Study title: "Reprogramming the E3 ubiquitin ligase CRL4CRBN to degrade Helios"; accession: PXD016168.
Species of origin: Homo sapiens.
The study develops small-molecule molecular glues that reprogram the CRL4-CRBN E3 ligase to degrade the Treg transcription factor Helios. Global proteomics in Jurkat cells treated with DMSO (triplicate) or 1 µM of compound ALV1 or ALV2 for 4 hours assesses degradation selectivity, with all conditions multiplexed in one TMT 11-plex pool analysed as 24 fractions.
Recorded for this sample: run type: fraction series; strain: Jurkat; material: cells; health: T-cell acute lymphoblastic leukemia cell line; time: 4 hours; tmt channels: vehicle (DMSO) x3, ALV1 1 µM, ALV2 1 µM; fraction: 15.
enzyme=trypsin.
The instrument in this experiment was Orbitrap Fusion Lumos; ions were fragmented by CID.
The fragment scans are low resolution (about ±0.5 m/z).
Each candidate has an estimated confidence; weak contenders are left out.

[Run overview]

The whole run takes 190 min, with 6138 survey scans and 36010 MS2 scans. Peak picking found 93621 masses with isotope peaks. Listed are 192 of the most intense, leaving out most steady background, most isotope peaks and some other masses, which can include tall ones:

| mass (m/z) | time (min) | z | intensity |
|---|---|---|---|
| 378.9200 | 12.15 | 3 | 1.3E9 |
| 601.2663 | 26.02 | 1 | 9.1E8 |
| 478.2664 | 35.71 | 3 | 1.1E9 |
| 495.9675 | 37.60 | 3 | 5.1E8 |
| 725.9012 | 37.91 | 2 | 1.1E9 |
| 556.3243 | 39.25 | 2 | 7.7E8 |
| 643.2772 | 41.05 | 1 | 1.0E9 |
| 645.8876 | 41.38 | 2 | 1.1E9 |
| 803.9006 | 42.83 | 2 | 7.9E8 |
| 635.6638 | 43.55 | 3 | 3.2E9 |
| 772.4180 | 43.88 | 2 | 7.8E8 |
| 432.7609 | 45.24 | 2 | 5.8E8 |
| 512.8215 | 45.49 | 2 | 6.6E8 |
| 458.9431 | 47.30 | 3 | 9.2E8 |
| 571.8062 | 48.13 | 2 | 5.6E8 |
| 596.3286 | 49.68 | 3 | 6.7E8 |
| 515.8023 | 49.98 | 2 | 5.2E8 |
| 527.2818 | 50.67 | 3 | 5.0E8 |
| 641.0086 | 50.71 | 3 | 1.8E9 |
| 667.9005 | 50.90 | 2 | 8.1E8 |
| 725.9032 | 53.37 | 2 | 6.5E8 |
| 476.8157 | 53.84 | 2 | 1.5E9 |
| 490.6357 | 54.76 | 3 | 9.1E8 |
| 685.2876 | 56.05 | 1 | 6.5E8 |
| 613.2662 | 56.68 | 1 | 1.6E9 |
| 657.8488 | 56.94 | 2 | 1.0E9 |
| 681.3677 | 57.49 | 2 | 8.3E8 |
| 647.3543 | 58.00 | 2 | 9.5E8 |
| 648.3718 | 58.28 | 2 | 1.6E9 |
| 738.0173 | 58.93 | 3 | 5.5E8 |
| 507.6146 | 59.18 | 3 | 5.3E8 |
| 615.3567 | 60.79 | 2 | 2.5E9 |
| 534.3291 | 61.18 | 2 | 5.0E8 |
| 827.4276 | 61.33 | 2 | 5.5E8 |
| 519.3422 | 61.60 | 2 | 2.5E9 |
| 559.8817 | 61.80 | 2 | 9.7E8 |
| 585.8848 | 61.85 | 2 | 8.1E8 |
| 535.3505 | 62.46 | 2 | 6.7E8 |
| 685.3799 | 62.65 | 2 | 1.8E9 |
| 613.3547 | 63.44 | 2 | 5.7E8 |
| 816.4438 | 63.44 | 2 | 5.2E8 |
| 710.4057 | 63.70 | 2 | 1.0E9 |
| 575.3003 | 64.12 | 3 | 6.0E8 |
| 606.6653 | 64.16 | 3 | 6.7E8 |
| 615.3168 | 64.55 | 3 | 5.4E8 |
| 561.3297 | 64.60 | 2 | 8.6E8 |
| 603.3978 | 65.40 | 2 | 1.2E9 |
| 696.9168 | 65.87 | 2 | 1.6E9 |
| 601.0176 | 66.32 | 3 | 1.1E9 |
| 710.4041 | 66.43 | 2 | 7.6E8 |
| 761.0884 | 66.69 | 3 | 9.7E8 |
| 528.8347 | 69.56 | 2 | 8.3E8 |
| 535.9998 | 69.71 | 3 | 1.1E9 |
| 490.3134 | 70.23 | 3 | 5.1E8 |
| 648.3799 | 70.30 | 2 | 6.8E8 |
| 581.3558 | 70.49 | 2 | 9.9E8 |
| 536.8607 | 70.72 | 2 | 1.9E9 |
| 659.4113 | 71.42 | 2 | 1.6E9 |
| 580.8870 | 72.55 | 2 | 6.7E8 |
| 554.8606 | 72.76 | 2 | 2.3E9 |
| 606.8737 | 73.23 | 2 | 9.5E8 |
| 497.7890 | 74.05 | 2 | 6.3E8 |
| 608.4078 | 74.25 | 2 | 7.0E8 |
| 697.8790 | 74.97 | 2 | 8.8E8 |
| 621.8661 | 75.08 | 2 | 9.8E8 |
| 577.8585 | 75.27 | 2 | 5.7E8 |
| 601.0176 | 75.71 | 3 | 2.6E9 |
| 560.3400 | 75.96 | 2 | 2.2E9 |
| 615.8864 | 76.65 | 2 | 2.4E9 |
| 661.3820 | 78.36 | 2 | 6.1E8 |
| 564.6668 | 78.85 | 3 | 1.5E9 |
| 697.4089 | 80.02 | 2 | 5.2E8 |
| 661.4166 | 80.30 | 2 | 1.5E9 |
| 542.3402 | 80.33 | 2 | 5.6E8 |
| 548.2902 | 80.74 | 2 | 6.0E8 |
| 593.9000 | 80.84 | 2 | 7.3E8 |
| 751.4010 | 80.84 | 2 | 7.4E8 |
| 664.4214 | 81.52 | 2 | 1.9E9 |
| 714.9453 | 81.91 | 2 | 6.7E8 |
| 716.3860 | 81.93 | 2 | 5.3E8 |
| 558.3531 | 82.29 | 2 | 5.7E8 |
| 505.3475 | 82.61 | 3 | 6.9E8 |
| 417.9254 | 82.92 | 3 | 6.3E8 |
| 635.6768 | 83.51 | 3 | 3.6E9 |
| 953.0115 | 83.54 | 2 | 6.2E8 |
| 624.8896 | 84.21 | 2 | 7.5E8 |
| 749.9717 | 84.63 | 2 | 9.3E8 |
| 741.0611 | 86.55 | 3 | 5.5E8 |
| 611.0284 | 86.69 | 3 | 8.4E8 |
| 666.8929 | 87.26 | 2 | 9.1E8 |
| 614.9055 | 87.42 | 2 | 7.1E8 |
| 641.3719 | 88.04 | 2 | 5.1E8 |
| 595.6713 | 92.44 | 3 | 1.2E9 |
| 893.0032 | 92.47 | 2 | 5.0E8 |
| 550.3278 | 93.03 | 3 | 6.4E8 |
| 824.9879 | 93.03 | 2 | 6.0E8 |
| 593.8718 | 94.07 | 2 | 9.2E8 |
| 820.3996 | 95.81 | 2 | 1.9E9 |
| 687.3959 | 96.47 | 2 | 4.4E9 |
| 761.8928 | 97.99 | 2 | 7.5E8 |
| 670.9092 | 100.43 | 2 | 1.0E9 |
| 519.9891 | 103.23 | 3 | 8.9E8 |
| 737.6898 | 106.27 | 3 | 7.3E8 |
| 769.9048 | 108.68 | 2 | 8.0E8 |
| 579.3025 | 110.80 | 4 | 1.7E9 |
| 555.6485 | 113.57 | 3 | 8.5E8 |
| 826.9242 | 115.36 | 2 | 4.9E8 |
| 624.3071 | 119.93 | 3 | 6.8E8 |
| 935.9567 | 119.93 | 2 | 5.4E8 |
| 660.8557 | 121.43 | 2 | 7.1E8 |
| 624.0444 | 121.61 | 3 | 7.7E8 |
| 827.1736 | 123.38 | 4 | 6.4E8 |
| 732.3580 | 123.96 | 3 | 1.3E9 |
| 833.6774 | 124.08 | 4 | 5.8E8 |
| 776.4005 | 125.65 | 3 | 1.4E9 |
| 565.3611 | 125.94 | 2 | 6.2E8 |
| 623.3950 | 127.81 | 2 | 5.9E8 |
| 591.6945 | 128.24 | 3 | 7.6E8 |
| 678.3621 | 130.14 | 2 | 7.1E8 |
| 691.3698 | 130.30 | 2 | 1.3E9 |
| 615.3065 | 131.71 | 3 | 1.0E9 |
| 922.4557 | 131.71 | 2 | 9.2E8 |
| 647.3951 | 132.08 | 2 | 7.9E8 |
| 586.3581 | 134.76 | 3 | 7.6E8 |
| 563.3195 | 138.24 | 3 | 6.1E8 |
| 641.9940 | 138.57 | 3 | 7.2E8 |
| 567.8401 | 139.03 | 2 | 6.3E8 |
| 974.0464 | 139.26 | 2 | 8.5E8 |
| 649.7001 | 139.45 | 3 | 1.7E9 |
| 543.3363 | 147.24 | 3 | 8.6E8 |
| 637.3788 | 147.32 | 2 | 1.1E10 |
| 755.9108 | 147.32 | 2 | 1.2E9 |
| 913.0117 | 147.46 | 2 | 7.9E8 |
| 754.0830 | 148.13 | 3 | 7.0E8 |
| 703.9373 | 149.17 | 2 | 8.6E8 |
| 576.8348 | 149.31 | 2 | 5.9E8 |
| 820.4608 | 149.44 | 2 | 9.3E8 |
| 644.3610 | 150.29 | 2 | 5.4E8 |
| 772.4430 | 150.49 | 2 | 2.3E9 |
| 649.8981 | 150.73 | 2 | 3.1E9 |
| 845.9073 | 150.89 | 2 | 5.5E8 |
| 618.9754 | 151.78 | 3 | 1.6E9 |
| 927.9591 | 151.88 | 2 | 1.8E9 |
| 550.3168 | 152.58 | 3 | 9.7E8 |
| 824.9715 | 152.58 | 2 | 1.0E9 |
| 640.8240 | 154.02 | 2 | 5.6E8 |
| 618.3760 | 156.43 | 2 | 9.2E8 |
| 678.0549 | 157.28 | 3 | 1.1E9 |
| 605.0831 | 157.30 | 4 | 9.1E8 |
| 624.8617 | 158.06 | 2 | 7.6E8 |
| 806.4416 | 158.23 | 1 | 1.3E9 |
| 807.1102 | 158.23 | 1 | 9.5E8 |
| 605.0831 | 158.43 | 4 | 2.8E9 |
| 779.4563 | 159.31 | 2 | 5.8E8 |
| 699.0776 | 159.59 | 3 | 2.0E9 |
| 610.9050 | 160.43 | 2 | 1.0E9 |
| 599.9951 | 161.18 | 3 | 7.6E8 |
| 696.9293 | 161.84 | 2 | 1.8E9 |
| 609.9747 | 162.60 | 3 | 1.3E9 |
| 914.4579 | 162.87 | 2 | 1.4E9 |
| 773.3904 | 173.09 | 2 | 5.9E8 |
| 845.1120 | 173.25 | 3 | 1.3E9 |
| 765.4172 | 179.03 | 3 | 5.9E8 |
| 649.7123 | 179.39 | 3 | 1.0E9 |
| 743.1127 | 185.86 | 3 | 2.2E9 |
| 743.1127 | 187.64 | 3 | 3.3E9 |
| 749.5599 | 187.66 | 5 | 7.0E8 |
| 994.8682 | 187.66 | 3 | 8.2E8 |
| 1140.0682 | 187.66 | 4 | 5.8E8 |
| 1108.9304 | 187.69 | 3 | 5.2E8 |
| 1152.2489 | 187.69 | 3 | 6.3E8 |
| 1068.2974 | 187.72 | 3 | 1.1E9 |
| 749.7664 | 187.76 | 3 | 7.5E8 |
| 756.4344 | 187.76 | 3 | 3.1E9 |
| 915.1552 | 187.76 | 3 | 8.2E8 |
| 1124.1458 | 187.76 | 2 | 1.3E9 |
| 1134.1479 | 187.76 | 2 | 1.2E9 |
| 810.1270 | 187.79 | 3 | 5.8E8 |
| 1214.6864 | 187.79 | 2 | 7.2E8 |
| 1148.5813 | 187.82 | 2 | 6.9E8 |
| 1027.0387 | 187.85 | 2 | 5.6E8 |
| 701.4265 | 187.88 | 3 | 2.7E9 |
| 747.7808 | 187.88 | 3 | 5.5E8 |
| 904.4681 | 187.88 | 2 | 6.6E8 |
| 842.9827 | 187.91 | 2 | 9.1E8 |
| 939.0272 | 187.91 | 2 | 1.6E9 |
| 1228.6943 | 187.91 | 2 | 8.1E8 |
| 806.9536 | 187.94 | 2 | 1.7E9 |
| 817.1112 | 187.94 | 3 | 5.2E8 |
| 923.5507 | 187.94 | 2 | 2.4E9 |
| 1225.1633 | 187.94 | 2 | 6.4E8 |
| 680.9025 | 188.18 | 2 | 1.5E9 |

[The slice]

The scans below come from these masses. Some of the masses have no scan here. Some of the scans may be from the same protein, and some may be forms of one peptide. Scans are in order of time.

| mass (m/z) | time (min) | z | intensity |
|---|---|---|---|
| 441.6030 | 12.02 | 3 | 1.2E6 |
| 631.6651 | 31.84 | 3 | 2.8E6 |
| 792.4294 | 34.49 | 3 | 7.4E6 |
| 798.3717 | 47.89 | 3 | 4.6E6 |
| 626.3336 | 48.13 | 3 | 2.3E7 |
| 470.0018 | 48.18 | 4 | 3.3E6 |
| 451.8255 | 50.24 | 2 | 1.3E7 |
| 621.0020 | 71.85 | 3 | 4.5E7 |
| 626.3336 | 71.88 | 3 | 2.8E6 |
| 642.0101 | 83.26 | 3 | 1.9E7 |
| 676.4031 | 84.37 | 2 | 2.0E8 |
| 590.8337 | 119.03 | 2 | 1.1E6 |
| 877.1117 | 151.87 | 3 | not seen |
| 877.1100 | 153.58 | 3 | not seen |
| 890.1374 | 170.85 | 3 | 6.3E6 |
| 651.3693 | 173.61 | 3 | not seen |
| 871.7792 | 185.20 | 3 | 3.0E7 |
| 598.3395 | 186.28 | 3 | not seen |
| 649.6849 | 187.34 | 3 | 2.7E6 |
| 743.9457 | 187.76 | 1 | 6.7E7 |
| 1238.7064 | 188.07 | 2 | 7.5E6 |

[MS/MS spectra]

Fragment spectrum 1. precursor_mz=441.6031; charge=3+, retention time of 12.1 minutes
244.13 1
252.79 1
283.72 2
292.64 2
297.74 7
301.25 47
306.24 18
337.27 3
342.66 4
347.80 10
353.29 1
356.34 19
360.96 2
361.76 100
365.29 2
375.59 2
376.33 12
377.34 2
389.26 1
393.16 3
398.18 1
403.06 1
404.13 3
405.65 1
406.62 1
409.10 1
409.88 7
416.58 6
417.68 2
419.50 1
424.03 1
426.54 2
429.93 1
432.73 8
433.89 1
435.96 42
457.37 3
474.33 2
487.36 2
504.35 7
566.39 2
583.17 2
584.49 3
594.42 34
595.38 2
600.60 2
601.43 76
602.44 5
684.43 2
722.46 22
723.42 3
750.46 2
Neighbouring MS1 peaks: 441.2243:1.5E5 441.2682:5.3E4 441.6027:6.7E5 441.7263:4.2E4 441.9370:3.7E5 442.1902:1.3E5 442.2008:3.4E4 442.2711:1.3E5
Likeliest peptide: [+229.1629]-VQHQPQK[+229.1629] (prob. 99%)
Assigned peaks:
m/z 297.74: b3(2+)
m/z 301.25: a1
m/z 356.34: y4-H2O(2+)
m/z 361.76: b4(2+)
m/z 376.33: y1
m/z 377.34: y1 13C
m/z 435.96: precursor-H2O(3+)
m/z 457.37: b2
m/z 504.35: y2
m/z 584.49: y3-NH3
m/z 594.42: b3
m/z 595.38: b3 13C
m/z 601.43: y3
m/z 602.44: y3 13C
m/z 722.46: b4
m/z 723.42: b4 13C

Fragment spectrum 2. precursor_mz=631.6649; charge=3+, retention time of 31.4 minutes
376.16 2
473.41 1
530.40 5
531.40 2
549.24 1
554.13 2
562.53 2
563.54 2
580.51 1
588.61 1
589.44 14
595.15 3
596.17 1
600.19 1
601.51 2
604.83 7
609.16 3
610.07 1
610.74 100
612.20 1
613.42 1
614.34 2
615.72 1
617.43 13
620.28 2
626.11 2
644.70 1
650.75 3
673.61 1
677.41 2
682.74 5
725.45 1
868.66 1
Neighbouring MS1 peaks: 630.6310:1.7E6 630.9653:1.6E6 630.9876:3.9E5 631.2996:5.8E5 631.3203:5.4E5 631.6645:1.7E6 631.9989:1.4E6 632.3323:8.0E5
Likeliest peptide: [+229.1629]-TQLVTM[+15.9949]C[+57.0215]HM[+15.9949]GPK[+229.1629] (prob. 90%)
Assigned peaks:
m/z 530.40: y3
m/z 609.16: b8(2+)
m/z 682.74: b9(2+)

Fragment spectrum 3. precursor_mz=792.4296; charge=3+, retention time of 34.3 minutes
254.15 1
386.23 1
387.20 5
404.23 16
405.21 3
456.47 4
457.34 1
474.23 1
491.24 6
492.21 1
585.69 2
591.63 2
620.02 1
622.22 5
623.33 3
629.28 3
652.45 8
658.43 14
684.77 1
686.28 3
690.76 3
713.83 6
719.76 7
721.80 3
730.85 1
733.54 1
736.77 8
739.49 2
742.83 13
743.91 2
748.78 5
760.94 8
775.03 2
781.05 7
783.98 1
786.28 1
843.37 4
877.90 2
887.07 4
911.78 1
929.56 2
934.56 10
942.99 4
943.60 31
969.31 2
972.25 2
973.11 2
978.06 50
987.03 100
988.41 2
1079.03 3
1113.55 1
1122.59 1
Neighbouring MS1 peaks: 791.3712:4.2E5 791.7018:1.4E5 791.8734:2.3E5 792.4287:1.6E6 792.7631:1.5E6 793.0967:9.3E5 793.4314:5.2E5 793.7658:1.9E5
Likeliest peptide: [+229.1629]-VQPK[+229.1629]PPHGAAENSLSPSSN (prob. 99%)
Assigned peaks:
m/z 387.20: y4-NH3
m/z 404.23: y4
m/z 405.21: y4 13C
m/z 456.47: b4(2+)
m/z 491.24: y5
m/z 492.21: y5 13C
m/z 622.22: b7(2+)
m/z 652.45: b15-H2O(3+) or b15-NH3(3+)
m/z 658.43: b15(3+)
m/z 686.28: b9(2+)
m/z 721.80: b10(2+)
m/z 742.83: b18-H2O(3+) or b18-NH3(3+)
m/z 942.99: b14(2+)
m/z 987.03: b15(2+)

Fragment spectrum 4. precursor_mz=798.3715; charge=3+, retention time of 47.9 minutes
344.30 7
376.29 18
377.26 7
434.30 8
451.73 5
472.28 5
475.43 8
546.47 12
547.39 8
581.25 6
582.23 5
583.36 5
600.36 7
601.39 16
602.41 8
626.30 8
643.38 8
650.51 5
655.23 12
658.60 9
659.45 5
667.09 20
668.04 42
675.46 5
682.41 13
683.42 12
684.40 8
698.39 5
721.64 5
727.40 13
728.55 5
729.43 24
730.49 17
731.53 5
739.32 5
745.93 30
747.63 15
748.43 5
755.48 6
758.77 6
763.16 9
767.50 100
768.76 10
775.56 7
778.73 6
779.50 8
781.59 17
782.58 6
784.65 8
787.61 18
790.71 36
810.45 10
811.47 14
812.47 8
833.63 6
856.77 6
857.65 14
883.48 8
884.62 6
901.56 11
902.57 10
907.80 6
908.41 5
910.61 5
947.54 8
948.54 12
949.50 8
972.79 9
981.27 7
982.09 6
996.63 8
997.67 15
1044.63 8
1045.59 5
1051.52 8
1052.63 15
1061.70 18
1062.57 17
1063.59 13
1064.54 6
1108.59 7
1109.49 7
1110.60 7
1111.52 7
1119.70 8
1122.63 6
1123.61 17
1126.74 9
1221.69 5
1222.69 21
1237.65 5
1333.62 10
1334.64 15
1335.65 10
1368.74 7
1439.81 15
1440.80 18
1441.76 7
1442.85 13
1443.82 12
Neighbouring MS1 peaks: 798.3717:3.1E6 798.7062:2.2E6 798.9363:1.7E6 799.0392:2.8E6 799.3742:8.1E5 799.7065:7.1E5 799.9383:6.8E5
Likeliest peptide: [+229.1629]-EQLEATC[+57.0215]PQC[+57.0215]HQTFC[+57.0215]VR (prob. 85%)
Assigned peaks:
m/z 434.30: y3
m/z 581.25: y4
m/z 600.36: b3
m/z 667.09: y10(2+)
m/z 682.41: y5
m/z 729.43: b4
m/z 810.45: y6
m/z 883.48: b6-H2O
m/z 901.56: b6
m/z 947.54: y7
m/z 1044.63: b7-NH3
m/z 1045.59: b7-NH3 13C
m/z 1061.70: b7

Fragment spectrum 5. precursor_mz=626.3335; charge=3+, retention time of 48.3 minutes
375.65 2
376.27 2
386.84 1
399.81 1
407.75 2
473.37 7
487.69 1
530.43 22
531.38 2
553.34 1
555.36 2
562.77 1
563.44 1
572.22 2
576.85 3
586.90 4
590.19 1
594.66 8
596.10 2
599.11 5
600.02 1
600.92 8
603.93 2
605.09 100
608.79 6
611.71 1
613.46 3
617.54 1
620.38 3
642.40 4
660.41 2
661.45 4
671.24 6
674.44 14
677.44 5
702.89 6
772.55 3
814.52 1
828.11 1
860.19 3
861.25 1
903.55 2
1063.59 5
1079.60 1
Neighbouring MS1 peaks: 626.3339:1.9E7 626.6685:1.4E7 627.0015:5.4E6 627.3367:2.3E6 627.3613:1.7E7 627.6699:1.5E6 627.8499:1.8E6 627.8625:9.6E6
Against scan 2, this peptide measures about 15.99 Da lighter. Shared peaks include scan 2's y3. Shifted by that mass, divided by the ion's charge: that scan's b8(2+) to 600.92, b9(2+) to 674.44.
Likeliest peptide: [+229.1629]-TQLVTMC[+57.0215]HM[+15.9949]GPK[+229.1629] (prob. 98%)
Assigned peaks:
m/z 376.27: y1
m/z 407.75: y5(2+)
m/z 473.37: y2
m/z 530.43: y3
m/z 531.38: y3 13C
m/z 600.92: b8(2+)
m/z 620.38: precursor-H2O(3+)
m/z 674.44: b9(2+)
m/z 677.44: y4
m/z 702.89: b10(2+)
m/z 772.55: b5
m/z 903.55: b6
m/z 1063.59: b7

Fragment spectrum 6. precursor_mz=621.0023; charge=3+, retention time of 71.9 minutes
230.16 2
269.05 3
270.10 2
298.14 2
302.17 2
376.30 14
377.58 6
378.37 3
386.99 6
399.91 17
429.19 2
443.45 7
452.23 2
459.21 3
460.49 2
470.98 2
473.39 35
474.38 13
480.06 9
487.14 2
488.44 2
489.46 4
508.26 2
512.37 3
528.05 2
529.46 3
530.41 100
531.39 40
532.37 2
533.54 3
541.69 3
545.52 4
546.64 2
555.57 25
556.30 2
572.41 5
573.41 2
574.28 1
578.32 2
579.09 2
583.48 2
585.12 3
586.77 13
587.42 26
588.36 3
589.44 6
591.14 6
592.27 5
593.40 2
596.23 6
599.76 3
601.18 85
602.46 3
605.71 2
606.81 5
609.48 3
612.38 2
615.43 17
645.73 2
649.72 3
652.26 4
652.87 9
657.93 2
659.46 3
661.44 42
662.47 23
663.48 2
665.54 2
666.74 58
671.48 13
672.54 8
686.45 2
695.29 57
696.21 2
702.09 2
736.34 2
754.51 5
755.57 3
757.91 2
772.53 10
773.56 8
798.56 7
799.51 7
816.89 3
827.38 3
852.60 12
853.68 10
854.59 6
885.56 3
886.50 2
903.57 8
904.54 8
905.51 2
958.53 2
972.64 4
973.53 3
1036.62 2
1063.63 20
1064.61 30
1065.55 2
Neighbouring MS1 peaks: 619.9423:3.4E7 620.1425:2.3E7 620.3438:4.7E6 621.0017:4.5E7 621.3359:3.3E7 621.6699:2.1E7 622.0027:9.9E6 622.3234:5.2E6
Compared with scan 5, this peptide measures about 15.99 Da lighter. Shared peaks include that scan's b5, b6, b7, b8(2+), y1, y2 and y3. Shifted by that mass, divided by the ion's charge: that scan's b9(2+) to 666.74, b10(2+) to 695.29, y4 to 661.44, y5(2+) to 399.91.
Likeliest peptide: [+229.1629]-TQLVTMC[+57.0215]HMGPK[+229.1629] (prob. 99%)
Assigned peaks:
m/z 376.30: y1
m/z 399.91: y5(2+)
m/z 473.39: y2
m/z 474.38: y2 13C
m/z 480.06: y6(2+)
m/z 512.37: y3-H2O
m/z 530.41: y3
m/z 531.39: y3 13C
m/z 572.41: b3
m/z 573.41: b3 13C
m/z 586.77: y8-H2O(2+)
m/z 601.18: b8(2+)
m/z 615.43: precursor-H2O(3+)
m/z 661.44: y4
m/z 662.47: y4 13C
m/z 666.74: b9(2+)
m/z 671.48: b4
m/z 695.29: b10(2+)
m/z 754.51: b5-H2O
m/z 772.53: b5
m/z 798.56: y5
m/z 885.56: b6-H2O
m/z 903.57: b6
m/z 958.53: y6
m/z 1063.63: b7

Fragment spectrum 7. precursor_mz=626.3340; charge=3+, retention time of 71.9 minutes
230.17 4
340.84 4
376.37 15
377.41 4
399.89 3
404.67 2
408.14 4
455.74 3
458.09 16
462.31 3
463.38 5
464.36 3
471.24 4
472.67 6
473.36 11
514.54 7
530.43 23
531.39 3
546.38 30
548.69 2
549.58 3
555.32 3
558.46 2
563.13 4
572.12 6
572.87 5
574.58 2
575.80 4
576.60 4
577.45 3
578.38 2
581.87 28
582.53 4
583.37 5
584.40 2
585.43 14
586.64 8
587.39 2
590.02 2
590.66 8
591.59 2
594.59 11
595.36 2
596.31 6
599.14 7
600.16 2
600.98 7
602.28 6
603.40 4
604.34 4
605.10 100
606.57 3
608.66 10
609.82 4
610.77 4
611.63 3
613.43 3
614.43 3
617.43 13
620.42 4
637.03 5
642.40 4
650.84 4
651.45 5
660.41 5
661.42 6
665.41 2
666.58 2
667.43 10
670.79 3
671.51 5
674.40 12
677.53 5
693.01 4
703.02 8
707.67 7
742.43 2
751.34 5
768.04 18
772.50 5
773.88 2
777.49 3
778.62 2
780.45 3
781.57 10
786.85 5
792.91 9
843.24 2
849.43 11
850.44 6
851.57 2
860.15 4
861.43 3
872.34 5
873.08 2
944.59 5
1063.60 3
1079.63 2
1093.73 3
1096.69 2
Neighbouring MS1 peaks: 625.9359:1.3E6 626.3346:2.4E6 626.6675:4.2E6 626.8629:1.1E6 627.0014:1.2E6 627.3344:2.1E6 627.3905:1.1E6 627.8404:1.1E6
The same precursor as scan 5, but 24 min later. A modification may sit on another residue here, which would move the fragments between the two sites. Recurring here: that scan's b5, b9(2+), y1, y2 and y3.
Likeliest peptide: [+229.1629]-TQLVTM[+15.9949]C[+57.0215]HMGPK[+229.1629] (prob. 75%); alternatively [+229.1629]-TQLVTMC[+57.0215]HM[+15.9949]GPK[+229.1629] (prob. 20%)
Assigned peaks (best match):
m/z 376.37: y1
m/z 377.41: y1 13C
m/z 473.36: y2
m/z 530.43: y3
m/z 531.39: y3 13C
m/z 608.66: b8(2+)
m/z 661.42: y4
m/z 671.51: b4
m/z 674.40: b9(2+)
m/z 772.50: b5
m/z 781.57: y5-NH3
m/z 1079.63: b7

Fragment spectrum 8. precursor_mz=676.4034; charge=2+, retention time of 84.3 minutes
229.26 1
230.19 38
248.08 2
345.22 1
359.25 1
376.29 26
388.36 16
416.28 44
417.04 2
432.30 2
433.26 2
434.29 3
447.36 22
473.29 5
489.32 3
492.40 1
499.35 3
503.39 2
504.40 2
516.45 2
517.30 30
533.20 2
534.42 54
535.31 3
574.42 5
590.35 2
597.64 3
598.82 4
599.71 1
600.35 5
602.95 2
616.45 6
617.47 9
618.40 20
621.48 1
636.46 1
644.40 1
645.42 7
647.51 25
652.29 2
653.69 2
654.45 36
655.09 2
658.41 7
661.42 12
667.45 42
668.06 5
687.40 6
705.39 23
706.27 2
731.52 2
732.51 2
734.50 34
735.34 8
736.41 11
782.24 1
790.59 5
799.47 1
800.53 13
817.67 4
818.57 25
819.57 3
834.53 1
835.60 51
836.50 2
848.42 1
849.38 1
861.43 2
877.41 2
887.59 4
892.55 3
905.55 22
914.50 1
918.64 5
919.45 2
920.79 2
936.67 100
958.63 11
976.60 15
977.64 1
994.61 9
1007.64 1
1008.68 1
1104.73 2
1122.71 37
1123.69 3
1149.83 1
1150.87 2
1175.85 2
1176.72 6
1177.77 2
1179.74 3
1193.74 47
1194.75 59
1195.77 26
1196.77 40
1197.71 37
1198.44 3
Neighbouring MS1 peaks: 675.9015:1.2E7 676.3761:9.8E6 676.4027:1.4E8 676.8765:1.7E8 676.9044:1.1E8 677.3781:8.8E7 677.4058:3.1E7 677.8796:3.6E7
Likeliest peptide: [+229.1629]-WTTSLSAK[+229.1629] (prob. 99%)
Assigned peaks:
m/z 376.29: y1
m/z 388.36: a1
m/z 416.28: b1
m/z 447.36: y2
m/z 489.32: a2
m/z 499.35: b2-H2O
m/z 516.45: y3-H2O
m/z 517.30: b2
m/z 534.42: y3
m/z 535.31: y3 13C
m/z 600.35: b3-H2O
m/z 618.40: b3
m/z 647.51: y4
m/z 667.45: precursor-H2O(2+)
m/z 687.40: b4-H2O
m/z 705.39: b4
m/z 706.27: b4 13C
m/z 734.50: y5
m/z 735.34: y5 13C
m/z 790.59: a5
m/z 800.53: b5-H2O
m/z 818.57: b5 or y6-NH3
m/z 835.60: y6
m/z 836.50: y6 13C
m/z 887.59: b6-H2O
m/z 905.55: b6
m/z 918.64: y7-H2O
m/z 919.45: y7-H2O 13C
m/z 936.67: y7
m/z 958.63: b7-H2O
m/z 976.60: b7
m/z 977.64: b7 13C

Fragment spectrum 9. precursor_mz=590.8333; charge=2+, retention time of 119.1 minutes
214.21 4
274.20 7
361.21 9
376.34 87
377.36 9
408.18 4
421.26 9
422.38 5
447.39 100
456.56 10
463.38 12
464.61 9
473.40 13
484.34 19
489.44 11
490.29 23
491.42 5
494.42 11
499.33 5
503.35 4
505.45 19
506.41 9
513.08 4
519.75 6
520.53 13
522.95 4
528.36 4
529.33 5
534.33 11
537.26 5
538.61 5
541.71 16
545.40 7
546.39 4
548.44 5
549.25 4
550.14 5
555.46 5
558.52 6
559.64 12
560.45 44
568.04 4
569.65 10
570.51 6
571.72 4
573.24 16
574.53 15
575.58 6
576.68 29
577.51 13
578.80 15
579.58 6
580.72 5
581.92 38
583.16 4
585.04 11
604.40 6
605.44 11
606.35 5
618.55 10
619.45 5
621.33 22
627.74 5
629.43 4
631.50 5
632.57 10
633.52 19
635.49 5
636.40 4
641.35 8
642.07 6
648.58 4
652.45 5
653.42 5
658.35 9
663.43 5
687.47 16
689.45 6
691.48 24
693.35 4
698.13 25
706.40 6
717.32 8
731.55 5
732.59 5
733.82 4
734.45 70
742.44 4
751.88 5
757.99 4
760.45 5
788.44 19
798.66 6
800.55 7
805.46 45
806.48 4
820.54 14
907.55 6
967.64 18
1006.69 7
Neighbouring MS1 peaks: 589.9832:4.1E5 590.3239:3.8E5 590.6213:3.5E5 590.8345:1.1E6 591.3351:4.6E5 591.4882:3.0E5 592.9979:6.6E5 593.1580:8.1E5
Likeliest peptide: NVFEMIAK[+229.1629] (prob. 99%)
Assigned peaks:
m/z 214.21: b2
m/z 361.21: b3
m/z 376.34: y1
m/z 377.36: y1 13C
m/z 447.39: y2
m/z 484.34: y6(2+)
m/z 490.29: b4
m/z 491.42: b4 13C
m/z 560.45: y3
m/z 581.92: precursor-H2O(2+)
m/z 604.40: b5-NH3
m/z 621.33: b5
m/z 691.48: y4
m/z 706.40: a6
m/z 717.32: b6-NH3
m/z 734.45: b6
m/z 788.44: b7-NH3
m/z 805.46: b7
m/z 806.48: b7 13C
m/z 820.54: y5
m/z 967.64: y6

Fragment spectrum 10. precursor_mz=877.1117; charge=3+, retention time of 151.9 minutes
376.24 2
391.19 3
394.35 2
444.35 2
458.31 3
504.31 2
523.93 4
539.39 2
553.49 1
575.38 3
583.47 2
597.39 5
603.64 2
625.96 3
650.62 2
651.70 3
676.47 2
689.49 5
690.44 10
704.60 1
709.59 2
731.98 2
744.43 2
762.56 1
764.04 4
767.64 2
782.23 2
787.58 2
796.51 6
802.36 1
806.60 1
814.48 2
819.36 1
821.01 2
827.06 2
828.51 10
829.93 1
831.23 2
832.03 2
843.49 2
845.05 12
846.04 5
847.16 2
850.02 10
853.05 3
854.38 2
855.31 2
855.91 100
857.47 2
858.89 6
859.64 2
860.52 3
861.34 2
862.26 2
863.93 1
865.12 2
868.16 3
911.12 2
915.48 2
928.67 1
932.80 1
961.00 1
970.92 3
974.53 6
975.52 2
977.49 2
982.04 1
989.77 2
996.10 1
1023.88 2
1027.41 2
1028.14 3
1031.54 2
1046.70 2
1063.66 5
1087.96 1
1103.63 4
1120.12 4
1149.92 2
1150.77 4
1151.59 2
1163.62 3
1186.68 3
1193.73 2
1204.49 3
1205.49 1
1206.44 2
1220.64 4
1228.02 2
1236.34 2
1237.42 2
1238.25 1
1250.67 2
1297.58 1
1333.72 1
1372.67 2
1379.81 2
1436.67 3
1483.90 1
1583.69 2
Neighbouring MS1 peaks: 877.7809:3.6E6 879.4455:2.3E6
Likeliest peptide: [+229.1629]-K[+229.1629]AEQMFGEM[+15.9949]EVWNAISER (prob. 99%)
Assigned peaks:
m/z 391.19: y3
m/z 394.35: b3(2+)
m/z 458.31: b4(2+)
m/z 523.93: b5(2+)
m/z 575.38: y5
m/z 597.39: b6(2+)
m/z 689.49: y6
m/z 690.44: y11(2+) or b8(2+)
m/z 764.04: b9(2+)
m/z 787.58: b3
m/z 828.51: b10(2+)
m/z 974.53: y8
m/z 975.52: y8 13C
m/z 1028.14: b13(2+)
m/z 1046.70: b5
m/z 1063.66: b14(2+)
m/z 1103.63: y9
m/z 1120.12: b15(2+)
m/z 1163.62: b16(2+)
m/z 1436.67: y12

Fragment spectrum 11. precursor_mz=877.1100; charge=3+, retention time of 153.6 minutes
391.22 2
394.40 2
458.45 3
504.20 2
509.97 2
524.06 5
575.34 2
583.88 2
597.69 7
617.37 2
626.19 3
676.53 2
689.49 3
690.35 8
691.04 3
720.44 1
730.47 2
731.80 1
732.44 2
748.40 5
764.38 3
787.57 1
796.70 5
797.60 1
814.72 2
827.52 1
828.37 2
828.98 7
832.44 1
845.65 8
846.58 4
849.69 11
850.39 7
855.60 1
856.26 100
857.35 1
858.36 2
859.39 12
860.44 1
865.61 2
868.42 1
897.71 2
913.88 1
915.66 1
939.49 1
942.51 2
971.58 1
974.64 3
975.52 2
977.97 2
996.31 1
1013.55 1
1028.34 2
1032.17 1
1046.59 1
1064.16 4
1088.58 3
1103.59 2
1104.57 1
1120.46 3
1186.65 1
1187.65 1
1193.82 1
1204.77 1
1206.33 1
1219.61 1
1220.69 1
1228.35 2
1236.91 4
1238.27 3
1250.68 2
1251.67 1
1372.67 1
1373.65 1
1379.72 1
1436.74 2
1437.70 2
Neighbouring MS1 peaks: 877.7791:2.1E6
The same precursor as scan 10, but 2 min later. The peaks in common include that scan's b4(2+), b5(2+), b10(2+), y3, y5, y6, y8 and y9.
Likeliest peptide: [+229.1629]-K[+229.1629]AEQMFGEM[+15.9949]EVWNAISER (prob. 99%)
Assigned peaks:
m/z 391.22: y3
m/z 458.45: b4(2+)
m/z 524.06: b5(2+)
m/z 575.34: y5
m/z 689.49: y6
m/z 690.35: y11(2+) or b8(2+)
m/z 828.37: b10(2+)
m/z 849.69: y14-NH3(2+)
m/z 974.64: y8
m/z 975.52: y8 13C
m/z 1103.59: y9
m/z 1104.57: y9 13C

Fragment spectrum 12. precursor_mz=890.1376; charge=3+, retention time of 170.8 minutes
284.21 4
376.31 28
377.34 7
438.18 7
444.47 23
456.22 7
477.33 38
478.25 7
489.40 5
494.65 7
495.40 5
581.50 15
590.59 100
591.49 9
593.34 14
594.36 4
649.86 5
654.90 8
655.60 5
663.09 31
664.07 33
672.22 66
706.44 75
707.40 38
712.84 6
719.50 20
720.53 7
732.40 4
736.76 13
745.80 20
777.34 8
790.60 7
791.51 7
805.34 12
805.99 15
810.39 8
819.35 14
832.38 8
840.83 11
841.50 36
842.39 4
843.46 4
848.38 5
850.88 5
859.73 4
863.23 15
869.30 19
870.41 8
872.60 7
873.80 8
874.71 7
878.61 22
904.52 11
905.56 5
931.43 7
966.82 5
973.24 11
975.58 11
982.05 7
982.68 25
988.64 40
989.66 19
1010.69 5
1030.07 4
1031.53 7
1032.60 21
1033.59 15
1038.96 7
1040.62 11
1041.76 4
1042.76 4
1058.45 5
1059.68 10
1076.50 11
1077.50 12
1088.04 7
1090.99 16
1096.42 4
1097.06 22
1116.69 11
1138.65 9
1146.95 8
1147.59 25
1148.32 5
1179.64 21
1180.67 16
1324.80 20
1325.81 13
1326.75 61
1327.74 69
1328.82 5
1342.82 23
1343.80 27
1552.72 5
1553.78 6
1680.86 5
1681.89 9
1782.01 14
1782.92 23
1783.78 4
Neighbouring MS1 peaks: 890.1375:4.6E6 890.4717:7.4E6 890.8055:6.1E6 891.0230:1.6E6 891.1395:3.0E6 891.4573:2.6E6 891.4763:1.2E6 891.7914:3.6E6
Likeliest peptide: [+229.1629]-FSELPTQM[+15.9949]FPEGATPAEITK[+229.1629] (prob. 99%)
Assigned peaks:
m/z 376.31: y1
m/z 444.47: y6(2+)
m/z 477.33: y2
m/z 478.25: y2 13C
m/z 590.59: y3
m/z 591.49: y3 13C
m/z 593.34: b3
m/z 594.36: b3 13C
m/z 663.09: y11-H2O(2+)
m/z 664.07: b9(2+)
m/z 672.22: y11(2+)
m/z 706.44: b4
m/z 707.40: b4 13C
m/z 719.50: y4
m/z 720.53: y4 13C
m/z 745.80: y12(2+)
m/z 777.34: b11(2+)
m/z 790.60: y5
m/z 805.34: b12(2+)
m/z 819.35: y13(2+)
m/z 840.83: b13(2+)
m/z 904.52: b6
m/z 905.56: b6 13C
m/z 973.24: y16-H2O(2+)
m/z 975.58: b16(2+)
m/z 982.05: y16(2+)
m/z 988.64: y7
m/z 989.66: y7 13C
m/z 1032.60: b7
m/z 1033.59: b7 13C
m/z 1059.68: y8
m/z 1116.69: y9
m/z 1179.64: b8
m/z 1180.67: b8 13C
m/z 1324.80: y11-H2O
m/z 1325.81: y11-H2O 13C
m/z 1326.75: b9
m/z 1342.82: y11
m/z 1552.72: b11
m/z 1680.86: b13
m/z 1782.01: b14

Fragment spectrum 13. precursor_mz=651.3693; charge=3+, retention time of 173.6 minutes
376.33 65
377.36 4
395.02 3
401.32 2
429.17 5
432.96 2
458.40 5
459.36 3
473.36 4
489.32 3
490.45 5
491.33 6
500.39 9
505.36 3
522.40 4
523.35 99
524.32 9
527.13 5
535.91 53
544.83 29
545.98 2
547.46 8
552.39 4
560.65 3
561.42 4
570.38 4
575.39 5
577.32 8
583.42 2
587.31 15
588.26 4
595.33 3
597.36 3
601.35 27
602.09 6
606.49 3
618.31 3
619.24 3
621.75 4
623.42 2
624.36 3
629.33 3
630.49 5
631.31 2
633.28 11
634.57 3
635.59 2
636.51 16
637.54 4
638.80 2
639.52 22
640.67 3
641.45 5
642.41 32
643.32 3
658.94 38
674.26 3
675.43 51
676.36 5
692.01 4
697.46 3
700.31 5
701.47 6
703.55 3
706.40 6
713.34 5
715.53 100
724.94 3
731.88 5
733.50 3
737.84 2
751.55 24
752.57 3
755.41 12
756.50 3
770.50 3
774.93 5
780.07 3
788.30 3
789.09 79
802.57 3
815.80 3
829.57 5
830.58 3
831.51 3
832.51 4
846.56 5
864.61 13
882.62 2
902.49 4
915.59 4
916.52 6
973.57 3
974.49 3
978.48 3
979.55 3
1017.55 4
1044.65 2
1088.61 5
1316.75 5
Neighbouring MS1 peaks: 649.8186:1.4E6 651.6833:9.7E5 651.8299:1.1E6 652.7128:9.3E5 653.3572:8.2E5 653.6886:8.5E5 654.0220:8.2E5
Likeliest peptide: [+229.1629]-M[+15.9949]LGQPGSTALDLFK[+229.1629] (prob. 99%)
Assigned peaks:
m/z 376.33: y1
m/z 500.39: b8-H2O(2+)
m/z 523.35: y2
m/z 524.32: y2 13C
m/z 535.91: b9-H2O(2+)
m/z 544.83: b9(2+)
m/z 547.46: b3
m/z 601.35: b10(2+)
m/z 636.51: y3
m/z 637.54: y3 13C
m/z 639.52: y10(2+)
m/z 658.94: b11(2+)
m/z 675.43: b4
m/z 676.36: b4 13C
m/z 715.53: b12(2+)
m/z 733.50: y4-H2O
m/z 751.55: y4
m/z 752.57: y4 13C
m/z 755.41: b5-NH3
m/z 756.50: b5-NH3 13C
m/z 829.57: b6
m/z 830.58: b6 13C
m/z 846.56: y5-H2O
m/z 864.61: y5
m/z 916.52: b7
m/z 1017.55: b8
m/z 1088.61: b9
m/z 1316.75: b11

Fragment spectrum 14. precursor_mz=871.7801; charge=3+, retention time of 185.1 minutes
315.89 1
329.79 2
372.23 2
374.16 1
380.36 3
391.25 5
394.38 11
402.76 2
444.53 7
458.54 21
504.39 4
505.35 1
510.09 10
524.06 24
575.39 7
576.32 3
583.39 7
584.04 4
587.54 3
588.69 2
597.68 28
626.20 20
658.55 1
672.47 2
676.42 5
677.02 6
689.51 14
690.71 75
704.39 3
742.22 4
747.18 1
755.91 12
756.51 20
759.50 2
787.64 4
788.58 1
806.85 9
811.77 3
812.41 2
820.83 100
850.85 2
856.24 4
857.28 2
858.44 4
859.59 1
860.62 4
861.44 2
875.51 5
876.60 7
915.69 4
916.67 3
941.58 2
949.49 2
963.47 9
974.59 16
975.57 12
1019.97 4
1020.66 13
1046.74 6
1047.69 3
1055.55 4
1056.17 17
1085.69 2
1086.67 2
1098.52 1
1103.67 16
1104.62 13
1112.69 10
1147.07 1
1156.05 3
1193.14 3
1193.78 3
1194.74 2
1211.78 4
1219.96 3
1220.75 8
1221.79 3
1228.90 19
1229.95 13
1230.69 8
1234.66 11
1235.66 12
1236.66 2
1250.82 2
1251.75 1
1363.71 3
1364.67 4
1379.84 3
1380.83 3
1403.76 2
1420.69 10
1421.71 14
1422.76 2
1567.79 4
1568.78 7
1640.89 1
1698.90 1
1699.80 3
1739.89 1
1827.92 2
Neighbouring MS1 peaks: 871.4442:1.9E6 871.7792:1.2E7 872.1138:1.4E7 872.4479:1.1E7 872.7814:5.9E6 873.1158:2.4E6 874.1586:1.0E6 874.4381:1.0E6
Relative to scan 11, this peptide measures about 15.99 Da lighter. Recurring here: that scan's b4(2+), b5(2+), y3, y5, y6, y8 and y9. Shifted by that mass, divided by the ion's charge: scan 11's b10(2+) to 820.83.
Likeliest peptide: [+229.1629]-K[+229.1629]AEQMFGEMEVWNAISER (prob. 99%)
Assigned peaks:
m/z 391.25: y3
m/z 394.38: b3(2+)
m/z 458.54: b4(2+)
m/z 504.39: y4
m/z 505.35: y4 13C
m/z 524.06: b5(2+)
m/z 575.39: y5
m/z 576.32: y5 13C
m/z 587.54: b1
m/z 597.68: b6(2+)
m/z 626.20: b7(2+)
m/z 658.55: b2
m/z 689.51: y6
m/z 690.71: b8(2+)
m/z 755.91: b9(2+)
m/z 787.64: b3
m/z 788.58: b3 13C
m/z 820.83: b10(2+)
m/z 858.44: y7-NH3
m/z 859.59: y7-NH3 13C
m/z 875.51: y7
m/z 915.69: b4
m/z 916.67: b4 13C
m/z 963.47: b12(2+)
m/z 974.59: y8
m/z 975.57: y8 13C
m/z 1055.55: b14(2+)
m/z 1103.67: y9
m/z 1104.62: y9 13C
m/z 1193.78: b6
m/z 1194.74: b6 13C
m/z 1234.66: y10
m/z 1250.82: b7
m/z 1251.75: b7 13C
m/z 1363.71: y11
m/z 1379.84: b8
m/z 1380.83: b8 13C
m/z 1420.69: y12
m/z 1567.79: y13
m/z 1698.90: y14

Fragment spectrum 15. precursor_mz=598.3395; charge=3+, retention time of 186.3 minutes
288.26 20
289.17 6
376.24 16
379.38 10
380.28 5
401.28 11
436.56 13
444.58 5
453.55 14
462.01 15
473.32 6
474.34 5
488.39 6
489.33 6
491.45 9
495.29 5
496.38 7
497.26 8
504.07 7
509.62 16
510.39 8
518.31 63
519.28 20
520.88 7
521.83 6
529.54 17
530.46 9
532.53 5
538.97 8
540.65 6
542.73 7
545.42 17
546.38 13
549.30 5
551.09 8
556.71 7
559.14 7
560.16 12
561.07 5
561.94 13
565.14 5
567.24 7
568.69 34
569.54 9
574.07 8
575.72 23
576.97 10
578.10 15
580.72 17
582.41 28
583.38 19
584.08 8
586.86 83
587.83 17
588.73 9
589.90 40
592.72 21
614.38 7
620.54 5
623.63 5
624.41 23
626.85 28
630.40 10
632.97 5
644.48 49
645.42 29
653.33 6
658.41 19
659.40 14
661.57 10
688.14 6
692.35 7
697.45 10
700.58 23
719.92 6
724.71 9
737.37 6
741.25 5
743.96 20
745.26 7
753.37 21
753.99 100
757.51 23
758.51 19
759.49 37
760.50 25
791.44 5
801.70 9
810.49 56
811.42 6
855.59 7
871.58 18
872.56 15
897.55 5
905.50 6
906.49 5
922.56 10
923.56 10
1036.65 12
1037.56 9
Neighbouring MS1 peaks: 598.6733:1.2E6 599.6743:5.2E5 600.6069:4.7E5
Likeliest peptide: [+229.1629]-ESVVINYTEQLLR (prob. 99%)
Assigned peaks:
m/z 288.26: y2
m/z 401.28: y3
m/z 436.56: b6(2+)
m/z 462.01: y7(2+)
m/z 545.42: b3
m/z 568.69: b8(2+)
m/z 592.72: precursor-H2O(3+)
m/z 632.97: b9(2+)
m/z 644.48: b4
m/z 658.41: y5
m/z 753.37: b11(2+)
m/z 757.51: b5
m/z 759.49: y6
m/z 871.58: b6
m/z 922.56: y7
m/z 1036.65: y8
m/z 1037.56: y8 13C

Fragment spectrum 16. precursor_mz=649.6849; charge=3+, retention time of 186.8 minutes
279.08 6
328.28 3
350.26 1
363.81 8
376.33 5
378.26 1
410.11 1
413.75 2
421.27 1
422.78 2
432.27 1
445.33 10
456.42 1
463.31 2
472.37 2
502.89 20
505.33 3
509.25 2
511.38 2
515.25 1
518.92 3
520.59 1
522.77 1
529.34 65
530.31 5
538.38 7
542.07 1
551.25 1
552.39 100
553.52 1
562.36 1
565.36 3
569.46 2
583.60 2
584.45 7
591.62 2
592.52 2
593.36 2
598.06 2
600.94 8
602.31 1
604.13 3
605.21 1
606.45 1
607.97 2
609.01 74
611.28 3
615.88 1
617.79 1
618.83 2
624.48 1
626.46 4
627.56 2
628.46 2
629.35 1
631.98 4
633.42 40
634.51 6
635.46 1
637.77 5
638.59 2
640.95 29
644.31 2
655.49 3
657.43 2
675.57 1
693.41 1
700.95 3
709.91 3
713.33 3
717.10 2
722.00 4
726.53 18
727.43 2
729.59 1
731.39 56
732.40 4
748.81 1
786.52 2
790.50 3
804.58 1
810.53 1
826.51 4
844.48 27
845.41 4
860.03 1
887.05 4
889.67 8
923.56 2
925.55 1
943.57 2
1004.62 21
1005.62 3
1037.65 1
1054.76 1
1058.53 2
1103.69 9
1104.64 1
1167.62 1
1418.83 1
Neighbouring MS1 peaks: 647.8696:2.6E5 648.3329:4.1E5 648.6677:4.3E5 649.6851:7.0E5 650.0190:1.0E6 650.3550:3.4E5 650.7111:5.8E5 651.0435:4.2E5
Likeliest peptide: [+229.1629]-LIQAAYDVLSDPQER (prob. 99%)
Assigned peaks:
m/z 422.78: y7(2+)
m/z 445.33: b6(2+)
m/z 463.31: y8-H2O(2+)
m/z 502.89: b7(2+)
m/z 529.34: y4
m/z 530.31: y4 13C
m/z 552.39: b8(2+)
m/z 584.45: b3
m/z 609.01: b9(2+)
m/z 611.28: y10(2+)
m/z 644.31: y5
m/z 655.49: b4
m/z 700.95: b11-H2O(2+)
m/z 709.91: b11(2+)
m/z 713.33: y6-H2O
m/z 726.53: b5
m/z 727.43: b5 13C
m/z 731.39: y6
m/z 732.40: y6 13C
m/z 826.51: y7-H2O
m/z 844.48: y7
m/z 845.41: y7 13C
m/z 887.05: b14(2+)
m/z 889.67: b6
m/z 1004.62: b7
m/z 1005.62: b7 13C
m/z 1058.53: y9
m/z 1103.69: b8
m/z 1104.64: b8 13C

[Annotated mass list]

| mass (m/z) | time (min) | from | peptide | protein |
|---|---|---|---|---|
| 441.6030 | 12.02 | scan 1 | [+229.1629]-VQHQPQK[+229.1629] | CD2 |
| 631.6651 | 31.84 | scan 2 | [+229.1629]-TQLVTM[+15.9949]C[+57.0215]HM[+15.9949]GPK[+229.1629] | SUPT6H |
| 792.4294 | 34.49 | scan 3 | [+229.1629]-VQPK[+229.1629]PPHGAAENSLSPSSN | CD2 |
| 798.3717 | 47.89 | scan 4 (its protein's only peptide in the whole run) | [+229.1629]-EQLEATC[+57.0215]PQC[+57.0215]HQTFC[+57.0215]VR | RNF31 (rests on one peptide) |
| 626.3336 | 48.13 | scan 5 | [+229.1629]-TQLVTMC[+57.0215]HM[+15.9949]GPK[+229.1629] | SUPT6H |
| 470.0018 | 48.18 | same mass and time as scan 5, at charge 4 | [+229.1629]-TQLVTMC[+57.0215]HM[+15.9949]GPK[+229.1629] | SUPT6H |
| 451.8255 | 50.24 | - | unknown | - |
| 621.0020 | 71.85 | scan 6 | [+229.1629]-TQLVTMC[+57.0215]HMGPK[+229.1629] | SUPT6H |
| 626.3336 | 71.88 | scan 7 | [+229.1629]-TQLVTM[+15.9949]C[+57.0215]HMGPK[+229.1629] (site uncertain) | SUPT6H |
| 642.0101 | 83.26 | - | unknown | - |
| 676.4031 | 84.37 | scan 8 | [+229.1629]-WTTSLSAK[+229.1629] | CD2 |
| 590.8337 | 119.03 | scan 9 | NVFEMIAK[+229.1629] | DNAJC21 |
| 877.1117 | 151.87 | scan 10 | [+229.1629]-K[+229.1629]AEQMFGEM[+15.9949]EVWNAISER | PRPF40A |
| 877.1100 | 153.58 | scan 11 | [+229.1629]-K[+229.1629]AEQMFGEM[+15.9949]EVWNAISER | PRPF40A |
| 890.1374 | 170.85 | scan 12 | [+229.1629]-FSELPTQM[+15.9949]FPEGATPAEITK[+229.1629] | AAR2 |
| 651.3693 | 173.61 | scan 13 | [+229.1629]-M[+15.9949]LGQPGSTALDLFK[+229.1629] | PRPF40A |
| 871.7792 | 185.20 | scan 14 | [+229.1629]-K[+229.1629]AEQMFGEMEVWNAISER | PRPF40A |
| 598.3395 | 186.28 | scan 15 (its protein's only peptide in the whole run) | [+229.1629]-ESVVINYTEQLLR | MAP3K1 (rests on one peptide) |
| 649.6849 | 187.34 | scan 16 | [+229.1629]-LIQAAYDVLSDPQER | DNAJC21 |
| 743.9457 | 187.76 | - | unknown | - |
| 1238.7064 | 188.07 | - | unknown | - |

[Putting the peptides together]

- Scans 1, 3 and 8: 3 peptides of T-cell surface antigen CD2 (CD2, P06729). These scans cover residues 176-183, 304-310 and 333-351 of its 351 residues.
- Scans 9 and 16: 2 peptides of DnaJ homolog subfamily C member 21 (DNAJC21, Q5F1R6). These scans cover residues 48-62 and 113-120 of its 531 residues.
- Scans 10, 11, 13 and 14: 2 peptides of Pre-mRNA-processing factor 40 homolog A (PRPF40A, O75400). These scans cover residues 485-502 and 649-662 of its 957 residues.